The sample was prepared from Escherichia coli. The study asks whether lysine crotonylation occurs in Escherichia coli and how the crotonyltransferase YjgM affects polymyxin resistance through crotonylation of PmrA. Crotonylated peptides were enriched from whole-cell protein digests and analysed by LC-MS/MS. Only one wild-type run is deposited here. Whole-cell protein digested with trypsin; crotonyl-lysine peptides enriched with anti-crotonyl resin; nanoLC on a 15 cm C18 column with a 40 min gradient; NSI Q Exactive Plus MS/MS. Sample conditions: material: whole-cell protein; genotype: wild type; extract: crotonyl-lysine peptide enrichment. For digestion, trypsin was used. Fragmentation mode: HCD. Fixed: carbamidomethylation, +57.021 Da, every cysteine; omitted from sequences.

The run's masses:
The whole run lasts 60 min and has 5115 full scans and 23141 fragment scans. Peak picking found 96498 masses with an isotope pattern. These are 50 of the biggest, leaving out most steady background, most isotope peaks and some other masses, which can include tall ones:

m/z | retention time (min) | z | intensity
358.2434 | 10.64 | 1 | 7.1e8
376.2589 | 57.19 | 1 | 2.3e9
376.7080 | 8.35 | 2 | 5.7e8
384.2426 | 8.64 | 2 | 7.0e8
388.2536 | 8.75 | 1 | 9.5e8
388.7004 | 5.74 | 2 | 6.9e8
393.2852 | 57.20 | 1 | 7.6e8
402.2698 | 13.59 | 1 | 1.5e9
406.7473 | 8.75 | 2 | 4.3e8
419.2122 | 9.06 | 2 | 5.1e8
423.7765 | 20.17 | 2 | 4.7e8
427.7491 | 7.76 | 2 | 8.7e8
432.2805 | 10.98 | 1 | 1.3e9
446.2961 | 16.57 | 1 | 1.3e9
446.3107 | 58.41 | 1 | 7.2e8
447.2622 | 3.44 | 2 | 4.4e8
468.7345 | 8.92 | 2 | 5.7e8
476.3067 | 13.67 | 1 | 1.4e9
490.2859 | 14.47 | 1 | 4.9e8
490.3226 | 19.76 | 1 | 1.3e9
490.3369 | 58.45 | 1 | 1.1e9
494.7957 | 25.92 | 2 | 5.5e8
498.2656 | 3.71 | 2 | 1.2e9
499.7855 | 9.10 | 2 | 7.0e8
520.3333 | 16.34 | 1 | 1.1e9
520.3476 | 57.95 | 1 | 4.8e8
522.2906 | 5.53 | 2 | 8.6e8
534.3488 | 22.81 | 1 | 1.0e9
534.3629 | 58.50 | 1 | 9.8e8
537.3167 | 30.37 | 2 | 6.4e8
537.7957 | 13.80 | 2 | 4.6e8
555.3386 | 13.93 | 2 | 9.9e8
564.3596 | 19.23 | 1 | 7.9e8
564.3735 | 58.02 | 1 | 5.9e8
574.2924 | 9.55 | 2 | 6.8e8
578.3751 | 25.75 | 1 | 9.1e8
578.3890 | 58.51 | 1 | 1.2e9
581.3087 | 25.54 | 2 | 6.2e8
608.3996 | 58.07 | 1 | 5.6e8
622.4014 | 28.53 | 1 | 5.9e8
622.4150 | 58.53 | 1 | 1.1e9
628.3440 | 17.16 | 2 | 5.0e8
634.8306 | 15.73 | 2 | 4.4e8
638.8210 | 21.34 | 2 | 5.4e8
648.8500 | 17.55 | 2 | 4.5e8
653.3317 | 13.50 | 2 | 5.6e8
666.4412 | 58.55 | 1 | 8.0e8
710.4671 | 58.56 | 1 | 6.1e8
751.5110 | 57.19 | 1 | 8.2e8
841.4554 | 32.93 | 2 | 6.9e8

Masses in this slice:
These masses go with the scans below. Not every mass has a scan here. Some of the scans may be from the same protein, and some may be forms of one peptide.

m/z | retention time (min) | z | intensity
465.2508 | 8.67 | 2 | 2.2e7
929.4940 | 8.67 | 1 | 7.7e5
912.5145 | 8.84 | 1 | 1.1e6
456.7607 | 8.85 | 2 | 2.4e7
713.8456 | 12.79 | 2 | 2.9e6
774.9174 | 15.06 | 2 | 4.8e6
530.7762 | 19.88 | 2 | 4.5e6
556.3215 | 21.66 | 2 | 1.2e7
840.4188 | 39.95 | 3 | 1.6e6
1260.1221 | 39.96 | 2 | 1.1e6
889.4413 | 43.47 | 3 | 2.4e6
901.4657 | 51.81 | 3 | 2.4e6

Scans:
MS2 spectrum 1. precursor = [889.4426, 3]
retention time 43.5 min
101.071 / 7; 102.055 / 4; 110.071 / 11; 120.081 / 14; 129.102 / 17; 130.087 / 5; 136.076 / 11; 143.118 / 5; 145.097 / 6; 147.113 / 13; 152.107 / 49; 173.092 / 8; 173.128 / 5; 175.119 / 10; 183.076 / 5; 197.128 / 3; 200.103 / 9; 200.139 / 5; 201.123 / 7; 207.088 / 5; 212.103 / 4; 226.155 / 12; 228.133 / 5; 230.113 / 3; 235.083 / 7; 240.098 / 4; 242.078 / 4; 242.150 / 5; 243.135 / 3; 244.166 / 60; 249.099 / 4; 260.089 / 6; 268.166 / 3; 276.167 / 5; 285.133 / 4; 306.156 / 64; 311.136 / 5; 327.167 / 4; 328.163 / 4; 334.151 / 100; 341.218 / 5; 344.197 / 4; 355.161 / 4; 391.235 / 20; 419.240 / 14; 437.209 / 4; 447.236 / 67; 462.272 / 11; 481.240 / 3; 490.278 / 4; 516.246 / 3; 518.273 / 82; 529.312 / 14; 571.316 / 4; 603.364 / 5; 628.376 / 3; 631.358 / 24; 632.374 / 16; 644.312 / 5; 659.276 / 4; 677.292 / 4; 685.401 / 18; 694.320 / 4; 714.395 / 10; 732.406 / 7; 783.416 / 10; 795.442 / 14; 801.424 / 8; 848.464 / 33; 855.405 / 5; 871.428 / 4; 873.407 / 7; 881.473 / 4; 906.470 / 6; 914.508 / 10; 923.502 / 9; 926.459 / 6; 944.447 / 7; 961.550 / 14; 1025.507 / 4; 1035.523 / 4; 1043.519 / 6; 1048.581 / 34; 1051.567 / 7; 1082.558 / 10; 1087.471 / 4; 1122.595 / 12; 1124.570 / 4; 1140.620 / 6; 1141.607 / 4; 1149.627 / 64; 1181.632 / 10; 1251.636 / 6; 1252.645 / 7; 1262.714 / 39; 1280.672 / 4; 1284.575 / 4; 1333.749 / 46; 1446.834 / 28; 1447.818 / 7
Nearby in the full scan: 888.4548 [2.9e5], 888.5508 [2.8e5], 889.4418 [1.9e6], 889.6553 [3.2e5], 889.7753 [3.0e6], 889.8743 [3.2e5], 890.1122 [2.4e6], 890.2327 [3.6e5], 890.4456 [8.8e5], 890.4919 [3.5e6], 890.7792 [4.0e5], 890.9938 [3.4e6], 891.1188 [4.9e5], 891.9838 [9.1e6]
Peak annotations:
immonium Q	101.071
immonium E	102.055
immonium F	120.081
y1-18	129.102
y1-17	130.087
immonium Y	136.076
a2	145.097
y1	147.113
b2	173.092
b3-18	212.103
y2-18	226.155
AVG internal	228.133
b3	230.113
GDS-18 internal	242.078
GIA internal	242.150
y2	244.166
GDS internal	260.089
AQQ internal	328.163
y3	391.235
b8^2+	437.209
y4	462.272
y6	632.374
b7-18	659.276
b7	677.292
y7	795.442
b8-18	855.405
b8	873.407
y8-17	906.470
y8	923.502
b9	944.447
b10-18	1025.507
b10	1043.519
y9	1051.567
y10	1122.595
y20-17^2+	1124.570
y11	1251.636
y11 isotope	1252.645
b13-18	1284.575
Ranked matches:
1) TAGN(+0.98)GQFK(+68.03)AVGDSLEAQQYGIAFPK (0.85)
2) TAGNGQ(+0.98)FK(+68.03)AVGDSLEAQQYGIAFPK (0.05)
Source protein: Glutamine-binding periplasmic protein (glnH, P0AEQ5)

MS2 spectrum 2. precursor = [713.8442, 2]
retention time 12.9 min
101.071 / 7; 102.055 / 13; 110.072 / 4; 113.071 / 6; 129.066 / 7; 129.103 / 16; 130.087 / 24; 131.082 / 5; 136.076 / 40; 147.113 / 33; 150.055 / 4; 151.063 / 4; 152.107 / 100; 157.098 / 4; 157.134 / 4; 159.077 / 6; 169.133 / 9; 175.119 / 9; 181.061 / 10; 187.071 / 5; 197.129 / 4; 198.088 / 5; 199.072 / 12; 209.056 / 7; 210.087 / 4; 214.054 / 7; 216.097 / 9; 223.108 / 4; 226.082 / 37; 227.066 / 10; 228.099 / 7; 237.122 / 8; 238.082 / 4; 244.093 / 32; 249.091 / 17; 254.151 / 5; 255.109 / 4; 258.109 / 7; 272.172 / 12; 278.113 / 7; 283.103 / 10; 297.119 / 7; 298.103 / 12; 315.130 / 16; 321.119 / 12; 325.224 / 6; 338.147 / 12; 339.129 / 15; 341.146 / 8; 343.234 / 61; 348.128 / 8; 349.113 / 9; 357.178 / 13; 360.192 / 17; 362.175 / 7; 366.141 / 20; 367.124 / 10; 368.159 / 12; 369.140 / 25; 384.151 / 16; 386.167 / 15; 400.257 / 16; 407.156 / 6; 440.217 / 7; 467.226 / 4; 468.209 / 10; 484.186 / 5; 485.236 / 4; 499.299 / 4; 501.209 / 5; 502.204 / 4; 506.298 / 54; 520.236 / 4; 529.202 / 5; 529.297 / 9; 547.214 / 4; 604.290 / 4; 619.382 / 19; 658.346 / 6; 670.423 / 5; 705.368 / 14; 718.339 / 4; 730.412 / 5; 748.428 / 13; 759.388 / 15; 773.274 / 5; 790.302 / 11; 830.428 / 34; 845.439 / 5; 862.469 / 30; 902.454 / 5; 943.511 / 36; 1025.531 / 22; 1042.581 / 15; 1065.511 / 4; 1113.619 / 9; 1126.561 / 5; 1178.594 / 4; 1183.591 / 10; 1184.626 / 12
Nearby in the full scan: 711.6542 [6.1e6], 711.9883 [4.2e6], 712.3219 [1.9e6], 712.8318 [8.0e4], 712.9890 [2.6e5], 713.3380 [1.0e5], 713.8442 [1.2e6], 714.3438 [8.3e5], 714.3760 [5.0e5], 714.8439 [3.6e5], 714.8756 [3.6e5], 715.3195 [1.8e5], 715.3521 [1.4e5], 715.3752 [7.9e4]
Peak annotations:
a1	102.055
y1-18	129.103
y1-17	130.087
immonium Y	136.076
y1	147.113
a2	216.097
b2-18	226.082
b2-17	227.066
b2	244.093
b3-18	283.103
y2-18	325.224
y2	343.234
NEI internal	357.178
b4-18	384.151
YNE internal	407.156
y3	506.298
b5-18	547.214
y4	619.382
y5-18	730.412
y5	748.428
b7-18	790.302
y6-17	845.439
y6	862.469
y7	1025.531
y9	1183.591
Ranked matches:
1) ENGTYNEIYK(+68.03)K (0.99)
Source protein: Glutamine-binding periplasmic protein (glnH, P0AEQ5)

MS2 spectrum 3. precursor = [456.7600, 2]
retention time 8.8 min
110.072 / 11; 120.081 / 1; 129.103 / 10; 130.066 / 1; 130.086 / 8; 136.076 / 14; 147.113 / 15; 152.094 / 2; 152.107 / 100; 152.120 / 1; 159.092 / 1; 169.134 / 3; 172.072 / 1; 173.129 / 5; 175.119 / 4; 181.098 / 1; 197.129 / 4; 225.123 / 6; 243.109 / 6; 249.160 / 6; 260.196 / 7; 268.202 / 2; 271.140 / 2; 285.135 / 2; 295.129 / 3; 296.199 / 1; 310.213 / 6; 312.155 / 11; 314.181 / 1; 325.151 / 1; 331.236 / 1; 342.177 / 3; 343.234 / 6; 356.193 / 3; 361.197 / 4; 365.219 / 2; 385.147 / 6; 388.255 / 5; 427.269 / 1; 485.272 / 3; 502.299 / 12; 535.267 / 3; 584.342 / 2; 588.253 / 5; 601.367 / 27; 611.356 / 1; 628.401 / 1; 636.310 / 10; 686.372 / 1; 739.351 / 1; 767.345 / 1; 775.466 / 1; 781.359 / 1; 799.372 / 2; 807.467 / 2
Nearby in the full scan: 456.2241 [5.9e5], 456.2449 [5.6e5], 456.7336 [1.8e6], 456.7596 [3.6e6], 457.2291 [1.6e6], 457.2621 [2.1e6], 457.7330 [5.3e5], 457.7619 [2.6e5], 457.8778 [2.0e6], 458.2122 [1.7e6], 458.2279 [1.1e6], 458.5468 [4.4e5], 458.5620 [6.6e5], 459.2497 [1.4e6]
Peak annotations:
y1-18	129.103
y1-17	130.086
y1	147.113
NGA internal	243.109
y2	260.196
VNG internal	271.140
b2-17	295.129
b2	312.155
y3	331.236
VNGA internal	342.177
NGAL internal	356.193
y4	388.255
y5-17	485.272
y5	502.299
y6-17	584.342
y6	601.367
Ranked matches:
1) DK(+68.03)VNGALK (0.99)
Source protein: Glutamine-binding periplasmic protein (glnH, P0AEQ5)

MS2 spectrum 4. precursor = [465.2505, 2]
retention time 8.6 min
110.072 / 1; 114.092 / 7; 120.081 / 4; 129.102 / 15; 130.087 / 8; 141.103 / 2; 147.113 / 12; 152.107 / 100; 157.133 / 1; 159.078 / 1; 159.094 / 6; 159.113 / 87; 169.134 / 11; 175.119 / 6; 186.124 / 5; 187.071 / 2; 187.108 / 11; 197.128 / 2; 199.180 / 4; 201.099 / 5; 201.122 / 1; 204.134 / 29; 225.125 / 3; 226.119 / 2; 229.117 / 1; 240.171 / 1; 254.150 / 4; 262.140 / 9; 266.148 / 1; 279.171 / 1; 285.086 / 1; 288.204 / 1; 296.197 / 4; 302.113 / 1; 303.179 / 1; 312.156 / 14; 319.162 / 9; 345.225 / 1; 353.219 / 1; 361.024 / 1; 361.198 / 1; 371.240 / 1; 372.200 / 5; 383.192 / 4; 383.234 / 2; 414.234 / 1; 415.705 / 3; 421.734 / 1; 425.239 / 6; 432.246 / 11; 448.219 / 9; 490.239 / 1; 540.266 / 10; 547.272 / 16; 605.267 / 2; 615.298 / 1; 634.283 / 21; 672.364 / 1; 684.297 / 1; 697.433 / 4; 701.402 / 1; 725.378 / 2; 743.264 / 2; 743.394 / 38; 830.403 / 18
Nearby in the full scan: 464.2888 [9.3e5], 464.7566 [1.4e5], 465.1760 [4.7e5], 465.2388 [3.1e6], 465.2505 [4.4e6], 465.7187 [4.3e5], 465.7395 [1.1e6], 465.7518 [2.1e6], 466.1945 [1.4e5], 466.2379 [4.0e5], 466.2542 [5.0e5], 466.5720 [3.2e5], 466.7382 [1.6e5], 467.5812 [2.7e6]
Peak annotations:
y1-18	129.102
y1-17	130.087
y1	147.113
a2	159.113
y2-18	186.124
b2	187.108
DL-28 internal	201.122
y2	204.134
DL internal	229.117
VK(+68.03) internal	296.197
K(+68.03)D internal	312.156
y3	319.162
y6^2+	372.200
b7-18^2+	383.192
y4-18	414.234
y7^2+	421.734
K(+68.03)DL internal	425.239
y4	432.246
K(+68.03)DLD internal	540.266
y5	547.272
y6-18	725.378
y6	743.394
Ranked matches:
1) SVK(+68.03)DLDGK (0.99)
Source protein: Glutamine-binding periplasmic protein (glnH, P0AEQ5)

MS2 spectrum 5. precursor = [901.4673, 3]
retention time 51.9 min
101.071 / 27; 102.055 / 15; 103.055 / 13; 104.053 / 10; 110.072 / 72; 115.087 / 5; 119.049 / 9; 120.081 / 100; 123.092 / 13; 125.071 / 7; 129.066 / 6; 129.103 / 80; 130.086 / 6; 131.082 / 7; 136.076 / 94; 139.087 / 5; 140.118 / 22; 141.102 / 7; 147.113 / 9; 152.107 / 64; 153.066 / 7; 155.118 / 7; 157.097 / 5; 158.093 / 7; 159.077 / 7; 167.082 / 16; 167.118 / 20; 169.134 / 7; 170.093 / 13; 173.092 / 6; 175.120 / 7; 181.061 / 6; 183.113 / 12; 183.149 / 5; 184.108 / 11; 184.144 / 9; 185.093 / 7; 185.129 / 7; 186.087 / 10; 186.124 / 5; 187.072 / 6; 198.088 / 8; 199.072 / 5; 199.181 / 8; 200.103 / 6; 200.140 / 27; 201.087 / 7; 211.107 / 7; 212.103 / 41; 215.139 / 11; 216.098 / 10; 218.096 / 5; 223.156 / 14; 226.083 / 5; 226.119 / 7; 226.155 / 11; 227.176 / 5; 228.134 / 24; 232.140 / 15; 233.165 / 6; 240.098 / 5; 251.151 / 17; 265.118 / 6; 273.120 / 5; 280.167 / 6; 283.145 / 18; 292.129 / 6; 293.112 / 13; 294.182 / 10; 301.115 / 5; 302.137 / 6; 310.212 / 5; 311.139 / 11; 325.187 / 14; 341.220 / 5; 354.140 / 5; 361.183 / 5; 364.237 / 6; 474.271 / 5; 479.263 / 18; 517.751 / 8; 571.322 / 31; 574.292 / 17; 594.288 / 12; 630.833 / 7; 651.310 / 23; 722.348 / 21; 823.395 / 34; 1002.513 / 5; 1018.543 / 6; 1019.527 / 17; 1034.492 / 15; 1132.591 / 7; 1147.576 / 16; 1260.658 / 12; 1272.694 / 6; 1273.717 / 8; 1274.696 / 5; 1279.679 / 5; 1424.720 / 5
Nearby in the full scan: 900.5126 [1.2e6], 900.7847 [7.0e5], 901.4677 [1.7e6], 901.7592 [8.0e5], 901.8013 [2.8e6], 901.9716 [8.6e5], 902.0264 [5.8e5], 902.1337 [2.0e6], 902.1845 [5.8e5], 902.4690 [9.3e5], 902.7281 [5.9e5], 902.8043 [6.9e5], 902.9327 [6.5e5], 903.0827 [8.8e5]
Peak annotations:
immonium Q	101.071
immonium H	110.072
immonium F	120.081
y1-18	129.103
y1-17	130.086
immonium Y	136.076
y1	147.113
a2	159.077
b2	187.072
b3-18	240.098
y2	294.182
N(+0.98)GQ internal	301.115
PNI internal	325.187
NIL internal	341.220
HDT internal	354.140
y4	479.263
b10^2+	517.751
b11^2+	574.292
y5	594.288
b12^2+	630.833
y6	651.310
b7	722.348
b8	823.395
b10	1034.492
b11	1147.576
b12	1260.658
y11	1279.679
y12-18	1424.720
Ranked matches:
1) ADAVLHDTPNILYFIK(+68.03)TAGN(+0.98)GQFK (0.40)
2) another sequence or form (0.60)
Source protein: Glutamine-binding periplasmic protein (glnH, P0AEQ5), if the peptide is right

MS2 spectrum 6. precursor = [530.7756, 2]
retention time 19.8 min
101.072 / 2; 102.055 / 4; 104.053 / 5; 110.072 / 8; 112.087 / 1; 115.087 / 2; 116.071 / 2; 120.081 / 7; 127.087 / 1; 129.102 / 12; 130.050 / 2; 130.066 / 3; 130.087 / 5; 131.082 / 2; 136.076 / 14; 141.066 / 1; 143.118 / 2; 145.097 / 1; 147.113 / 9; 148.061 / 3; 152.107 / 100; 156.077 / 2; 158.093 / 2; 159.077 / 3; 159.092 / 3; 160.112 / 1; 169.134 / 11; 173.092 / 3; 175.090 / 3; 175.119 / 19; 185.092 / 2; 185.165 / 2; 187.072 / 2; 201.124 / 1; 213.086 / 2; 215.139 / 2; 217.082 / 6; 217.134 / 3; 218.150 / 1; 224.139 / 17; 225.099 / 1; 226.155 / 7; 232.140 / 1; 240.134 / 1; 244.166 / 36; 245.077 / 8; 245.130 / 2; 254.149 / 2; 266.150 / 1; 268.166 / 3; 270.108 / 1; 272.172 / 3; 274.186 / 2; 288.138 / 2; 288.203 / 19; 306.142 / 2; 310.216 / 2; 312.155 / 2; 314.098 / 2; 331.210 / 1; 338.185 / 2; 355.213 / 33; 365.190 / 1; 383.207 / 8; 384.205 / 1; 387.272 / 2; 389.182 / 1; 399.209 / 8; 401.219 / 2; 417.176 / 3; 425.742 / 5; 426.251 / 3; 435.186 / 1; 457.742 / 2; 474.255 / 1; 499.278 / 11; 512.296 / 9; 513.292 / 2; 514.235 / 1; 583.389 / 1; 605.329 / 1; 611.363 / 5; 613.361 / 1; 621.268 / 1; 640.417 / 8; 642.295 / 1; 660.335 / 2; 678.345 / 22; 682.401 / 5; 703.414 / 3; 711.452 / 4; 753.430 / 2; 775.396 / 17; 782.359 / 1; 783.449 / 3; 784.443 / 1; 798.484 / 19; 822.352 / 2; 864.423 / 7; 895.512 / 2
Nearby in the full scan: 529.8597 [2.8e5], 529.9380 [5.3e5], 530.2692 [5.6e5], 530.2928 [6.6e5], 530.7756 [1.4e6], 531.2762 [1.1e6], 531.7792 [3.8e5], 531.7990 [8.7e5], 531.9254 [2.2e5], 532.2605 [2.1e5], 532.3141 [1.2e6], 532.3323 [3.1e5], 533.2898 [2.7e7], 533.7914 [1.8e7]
Peak annotations:
immonium E	102.055
immonium F	120.081
y1-18	129.102
y1-17	130.087
y1	147.113
immonium W	159.092
a1	169.134
y2-18	226.155
y2	244.166
FGT internal	306.142
a2	355.213
b2	383.207
FGTE internal	435.186
y4	474.255
y6-18	660.335
y6	678.345
y7	864.423
Ranked matches:
1) K(+68.03)WFGTEPK (0.99)
Source protein: Glutamine-binding periplasmic protein (glnH, P0AEQ5)

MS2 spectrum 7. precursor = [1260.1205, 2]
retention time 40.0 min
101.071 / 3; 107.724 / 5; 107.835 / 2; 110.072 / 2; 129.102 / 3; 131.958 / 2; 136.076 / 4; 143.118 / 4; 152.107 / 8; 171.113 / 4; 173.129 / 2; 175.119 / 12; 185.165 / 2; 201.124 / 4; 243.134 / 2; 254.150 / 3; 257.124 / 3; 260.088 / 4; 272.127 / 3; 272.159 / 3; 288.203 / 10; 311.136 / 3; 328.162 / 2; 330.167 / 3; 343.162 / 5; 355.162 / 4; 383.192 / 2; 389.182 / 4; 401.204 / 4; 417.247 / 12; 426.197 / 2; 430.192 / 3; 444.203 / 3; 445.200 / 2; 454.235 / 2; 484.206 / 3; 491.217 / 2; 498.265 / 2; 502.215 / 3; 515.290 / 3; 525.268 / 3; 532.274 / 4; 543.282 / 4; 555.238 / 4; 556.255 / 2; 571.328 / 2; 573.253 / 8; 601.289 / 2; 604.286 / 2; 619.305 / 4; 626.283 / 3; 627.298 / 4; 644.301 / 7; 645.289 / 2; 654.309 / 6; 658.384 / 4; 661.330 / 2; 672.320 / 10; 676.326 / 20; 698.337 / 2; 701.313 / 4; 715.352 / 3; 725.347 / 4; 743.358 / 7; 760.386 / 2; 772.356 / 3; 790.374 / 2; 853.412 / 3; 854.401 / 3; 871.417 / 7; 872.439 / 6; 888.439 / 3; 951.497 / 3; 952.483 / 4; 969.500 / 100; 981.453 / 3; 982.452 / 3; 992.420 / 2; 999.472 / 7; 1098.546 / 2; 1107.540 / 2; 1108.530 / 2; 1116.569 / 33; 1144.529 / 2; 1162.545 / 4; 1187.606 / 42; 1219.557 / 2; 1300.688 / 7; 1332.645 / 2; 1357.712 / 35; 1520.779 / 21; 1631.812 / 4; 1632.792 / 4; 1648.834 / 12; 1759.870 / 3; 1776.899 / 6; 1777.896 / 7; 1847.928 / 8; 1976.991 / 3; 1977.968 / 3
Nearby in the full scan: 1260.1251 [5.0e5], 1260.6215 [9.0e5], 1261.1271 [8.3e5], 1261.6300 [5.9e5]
Peak annotations:
immonium Q	101.071
immonium Y	136.076
a2	143.118
b2	171.113
SL-28 internal	173.129
y1	175.119
SL internal	201.124
LE internal	243.134
K(+68.03)G internal	254.150
QQ internal	257.124
GDS internal	260.088
VGD internal	272.127
y2	288.203
AQQ internal	328.162
SLE internal	330.167
b4	343.162
SLEA internal	401.204
y3	417.247
b5	430.192
b6-18	525.268
y4	532.274
b6	543.282
y5-18	601.289
y5	619.305
b7-18	654.309
b7	672.320
y6	676.326
b8-18	725.347
b8	743.358
b9-18	853.412
b9	871.417
y8-18	951.497
y8-17	952.483
y8	969.500
b10-17	982.452
b10	999.472
y9	1116.569
b11-18	1144.529
b11	1162.545
y10	1187.606
b12	1219.557
y11	1300.688
b13	1332.645
y12	1357.712
y13	1520.779
y14-17	1631.812
y14	1648.834
y15-17	1759.870
y15	1776.899
y15 isotope	1777.896
y16	1847.928
Ranked matches:
1) AVGDSLEAQQYGIAFPK(+68.03)GSDELR (0.99)
Source protein: Glutamine-binding periplasmic protein (glnH, P0AEQ5)

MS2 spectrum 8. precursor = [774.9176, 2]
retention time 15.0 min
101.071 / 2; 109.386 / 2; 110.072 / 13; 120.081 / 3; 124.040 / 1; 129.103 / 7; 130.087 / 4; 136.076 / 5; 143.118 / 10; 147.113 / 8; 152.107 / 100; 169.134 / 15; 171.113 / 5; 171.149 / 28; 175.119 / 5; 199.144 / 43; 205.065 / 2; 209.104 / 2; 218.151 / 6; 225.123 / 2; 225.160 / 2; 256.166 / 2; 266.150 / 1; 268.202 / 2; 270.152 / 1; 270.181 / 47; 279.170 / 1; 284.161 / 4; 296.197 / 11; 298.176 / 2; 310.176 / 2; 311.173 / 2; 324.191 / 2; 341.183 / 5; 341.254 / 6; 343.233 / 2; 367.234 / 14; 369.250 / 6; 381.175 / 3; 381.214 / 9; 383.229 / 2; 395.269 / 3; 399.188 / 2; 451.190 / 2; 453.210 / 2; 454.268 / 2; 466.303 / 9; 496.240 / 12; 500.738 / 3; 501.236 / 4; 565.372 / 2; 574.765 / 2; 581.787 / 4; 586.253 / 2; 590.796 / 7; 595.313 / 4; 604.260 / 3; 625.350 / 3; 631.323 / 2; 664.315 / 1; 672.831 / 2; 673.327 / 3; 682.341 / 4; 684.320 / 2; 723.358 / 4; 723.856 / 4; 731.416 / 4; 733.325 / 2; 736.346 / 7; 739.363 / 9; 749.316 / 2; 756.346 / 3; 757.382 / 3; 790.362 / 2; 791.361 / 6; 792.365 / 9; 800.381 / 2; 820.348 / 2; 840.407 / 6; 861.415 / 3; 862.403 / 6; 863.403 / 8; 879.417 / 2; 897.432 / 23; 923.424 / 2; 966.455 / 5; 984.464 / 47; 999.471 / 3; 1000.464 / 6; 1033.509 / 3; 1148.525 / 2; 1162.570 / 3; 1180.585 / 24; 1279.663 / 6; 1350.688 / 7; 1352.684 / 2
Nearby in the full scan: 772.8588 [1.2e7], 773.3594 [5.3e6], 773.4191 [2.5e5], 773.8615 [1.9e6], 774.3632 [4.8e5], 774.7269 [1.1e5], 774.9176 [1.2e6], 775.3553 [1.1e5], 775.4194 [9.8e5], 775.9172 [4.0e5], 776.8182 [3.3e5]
Peak annotations:
y1-18	129.103
y1-17	130.087
immonium Y	136.076
VA-28 internal	143.118
y1	147.113
VA internal	171.113
a2	171.149
b2	199.144
y2	218.151
K(+68.03)S-28 internal	256.166
K(+68.03)S-18 internal	266.150
VK(+68.03)-28 internal	268.202
b3	270.181
K(+68.03)S internal	284.161
VK(+68.03) internal	296.197
K(+68.03)SG internal	341.183
a4	341.254
AVK(+68.03) internal	367.234
b4	369.250
y3	381.214
VK(+68.03)S internal	383.229
AVK(+68.03)S internal	454.268
VAVK(+68.03) internal	466.303
y4	496.240
b5	565.372
y11-18^2+	581.787
y11^2+	590.796
y5	595.313
y12-18^2+	631.323
y6	682.341
y7	739.363
y8	840.407
y9-18	879.417
y9	897.432
y10-18	966.455
y10	984.464
y11-18	1162.570
y11	1180.585
y12	1279.663
y13	1350.688
Ranked matches:
1) VVAVK(+68.03)SGTGSVDYAK (0.99)
Source protein: Glutamine-binding periplasmic protein (glnH, P0AEQ5)

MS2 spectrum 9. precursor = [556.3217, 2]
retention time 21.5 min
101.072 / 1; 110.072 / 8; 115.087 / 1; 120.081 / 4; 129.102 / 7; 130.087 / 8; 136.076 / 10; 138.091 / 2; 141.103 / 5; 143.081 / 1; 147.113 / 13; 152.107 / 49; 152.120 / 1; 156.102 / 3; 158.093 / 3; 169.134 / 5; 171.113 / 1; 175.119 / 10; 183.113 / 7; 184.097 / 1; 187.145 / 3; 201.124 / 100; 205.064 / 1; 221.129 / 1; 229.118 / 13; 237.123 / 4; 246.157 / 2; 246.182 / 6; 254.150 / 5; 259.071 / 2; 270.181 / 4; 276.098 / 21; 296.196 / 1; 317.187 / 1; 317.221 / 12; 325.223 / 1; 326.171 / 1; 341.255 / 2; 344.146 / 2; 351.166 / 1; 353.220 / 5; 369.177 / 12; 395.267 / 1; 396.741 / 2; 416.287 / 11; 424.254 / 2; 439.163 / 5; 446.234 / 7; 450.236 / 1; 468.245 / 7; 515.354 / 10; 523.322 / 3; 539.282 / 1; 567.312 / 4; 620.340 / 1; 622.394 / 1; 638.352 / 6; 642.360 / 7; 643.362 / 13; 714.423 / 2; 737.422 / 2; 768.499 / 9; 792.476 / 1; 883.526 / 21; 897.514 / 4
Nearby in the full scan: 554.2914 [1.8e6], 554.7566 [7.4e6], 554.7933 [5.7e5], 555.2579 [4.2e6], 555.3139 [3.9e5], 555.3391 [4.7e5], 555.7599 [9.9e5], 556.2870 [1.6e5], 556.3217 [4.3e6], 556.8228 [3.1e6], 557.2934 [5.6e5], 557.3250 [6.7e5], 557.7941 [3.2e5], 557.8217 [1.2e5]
Peak annotations:
y1-18	129.102
y1-17	130.087
y1	147.113
VA internal	171.113
a2	201.124
b2	229.118
y2	246.182
GK(+68.03) internal	254.150
VVA internal	270.181
K(+68.03)V internal	296.196
y3	317.221
b3	344.146
GK(+68.03)V internal	353.220
DGK(+68.03) internal	369.177
K(+68.03)VV internal	395.267
y4	416.287
DGK(+68.03)V internal	468.245
y5	515.354
y7	768.499
y8	883.526
Ranked matches:
1) DLDGK(+68.03)VVAVK (0.99)
Source protein: Glutamine-binding periplasmic protein (glnH, P0AEQ5)

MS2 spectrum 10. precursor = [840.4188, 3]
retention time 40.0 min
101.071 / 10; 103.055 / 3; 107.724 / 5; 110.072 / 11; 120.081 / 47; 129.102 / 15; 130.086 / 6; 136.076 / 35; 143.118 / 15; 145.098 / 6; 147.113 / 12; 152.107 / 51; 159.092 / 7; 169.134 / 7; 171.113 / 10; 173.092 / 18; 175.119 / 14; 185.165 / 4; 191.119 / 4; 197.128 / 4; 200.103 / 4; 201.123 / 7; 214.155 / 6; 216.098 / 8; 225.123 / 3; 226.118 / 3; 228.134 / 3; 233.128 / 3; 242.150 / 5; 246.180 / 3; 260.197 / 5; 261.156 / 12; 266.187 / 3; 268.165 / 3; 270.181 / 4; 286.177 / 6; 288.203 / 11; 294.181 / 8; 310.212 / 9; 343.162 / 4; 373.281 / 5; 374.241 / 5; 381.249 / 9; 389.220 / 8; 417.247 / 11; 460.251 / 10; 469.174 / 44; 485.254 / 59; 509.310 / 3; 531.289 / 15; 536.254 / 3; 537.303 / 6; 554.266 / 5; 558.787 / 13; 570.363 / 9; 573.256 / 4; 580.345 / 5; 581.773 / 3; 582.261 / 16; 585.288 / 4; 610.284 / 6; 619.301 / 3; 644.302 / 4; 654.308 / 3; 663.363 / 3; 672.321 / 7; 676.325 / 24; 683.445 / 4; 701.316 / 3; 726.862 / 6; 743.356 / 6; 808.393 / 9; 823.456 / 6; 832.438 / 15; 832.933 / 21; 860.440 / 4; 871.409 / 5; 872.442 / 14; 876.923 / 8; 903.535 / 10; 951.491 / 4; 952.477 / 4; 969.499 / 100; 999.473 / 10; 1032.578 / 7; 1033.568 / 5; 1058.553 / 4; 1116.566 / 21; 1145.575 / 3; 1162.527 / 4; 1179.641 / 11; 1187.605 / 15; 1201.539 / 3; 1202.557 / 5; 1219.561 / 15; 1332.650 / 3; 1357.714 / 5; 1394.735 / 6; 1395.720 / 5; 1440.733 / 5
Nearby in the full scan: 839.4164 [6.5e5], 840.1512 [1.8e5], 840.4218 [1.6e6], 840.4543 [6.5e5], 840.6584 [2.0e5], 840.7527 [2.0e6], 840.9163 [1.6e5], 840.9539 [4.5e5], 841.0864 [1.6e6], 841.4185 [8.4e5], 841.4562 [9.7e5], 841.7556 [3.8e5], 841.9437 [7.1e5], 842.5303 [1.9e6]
Same neutral mass as scan 7, in a different charge state and at about the same time. The peaks in common include scan 7's y2, y3, y5, y6, y8, y9, y10 and y12.
Peak annotations:
immonium Q	101.071
immonium F	120.081
immonium Y	136.076
a2	143.118
b2	171.113
y1	175.119
AQ internal	200.103
SL internal	201.123
b3	228.134
GIA internal	242.150
PK(+68.03)-28 internal	266.187
y2	288.203
PK(+68.03) internal	294.181
b4	343.162
GIAF internal	389.220
y3	417.247
y8^2+	485.254
y9^2+	558.787
y5	619.301
b7-18	654.308
b7	672.321
y6	676.325
b8	743.356
b9	871.409
y7	872.442
y8-18	951.491
y8-17	952.477
y8	969.499
b10	999.473
y9	1116.566
b11	1162.527
y10	1187.605
b12-18	1201.539
b12	1219.561
b13	1332.650
y12	1357.714
Ranked matches:
1) AVGDSLEAQQYGIAFPK(+68.03)GSDELR (0.99)
Source protein: Glutamine-binding periplasmic protein (glnH, P0AEQ5)

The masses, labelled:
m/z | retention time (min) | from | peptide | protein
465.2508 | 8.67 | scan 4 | SVK(+68.03)DLDGK | glnH
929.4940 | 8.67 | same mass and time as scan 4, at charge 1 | SVK(+68.03)DLDGK | glnH
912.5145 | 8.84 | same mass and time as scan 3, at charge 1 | DK(+68.03)VNGALK | glnH
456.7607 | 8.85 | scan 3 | DK(+68.03)VNGALK | glnH
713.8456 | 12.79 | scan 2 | ENGTYNEIYK(+68.03)K | glnH
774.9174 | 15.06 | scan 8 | VVAVK(+68.03)SGTGSVDYAK | glnH
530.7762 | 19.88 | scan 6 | K(+68.03)WFGTEPK | glnH
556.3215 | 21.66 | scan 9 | DLDGK(+68.03)VVAVK | glnH
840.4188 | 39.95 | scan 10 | AVGDSLEAQQYGIAFPK(+68.03)GSDELR | glnH
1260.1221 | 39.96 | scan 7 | AVGDSLEAQQYGIAFPK(+68.03)GSDELR | glnH
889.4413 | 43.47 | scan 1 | TAGN(+0.98)GQFK(+68.03)AVGDSLEAQQYGIAFPK | glnH
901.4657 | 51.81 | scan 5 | ADAVLHDTPNILYFIK(+68.03)TAGN(+0.98)GQFK (only a guess) | glnH, if the peptide is right

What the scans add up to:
- Scans 1, 2, 3, 4, 6, 7, 8, 9 and 10: 8 peptides of Glutamine-binding periplasmic protein (glnH, P0AEQ5). These scans cover residues 125-147, 189-227 and 231-248 of its 248 residues. Scan 5 may belong here too.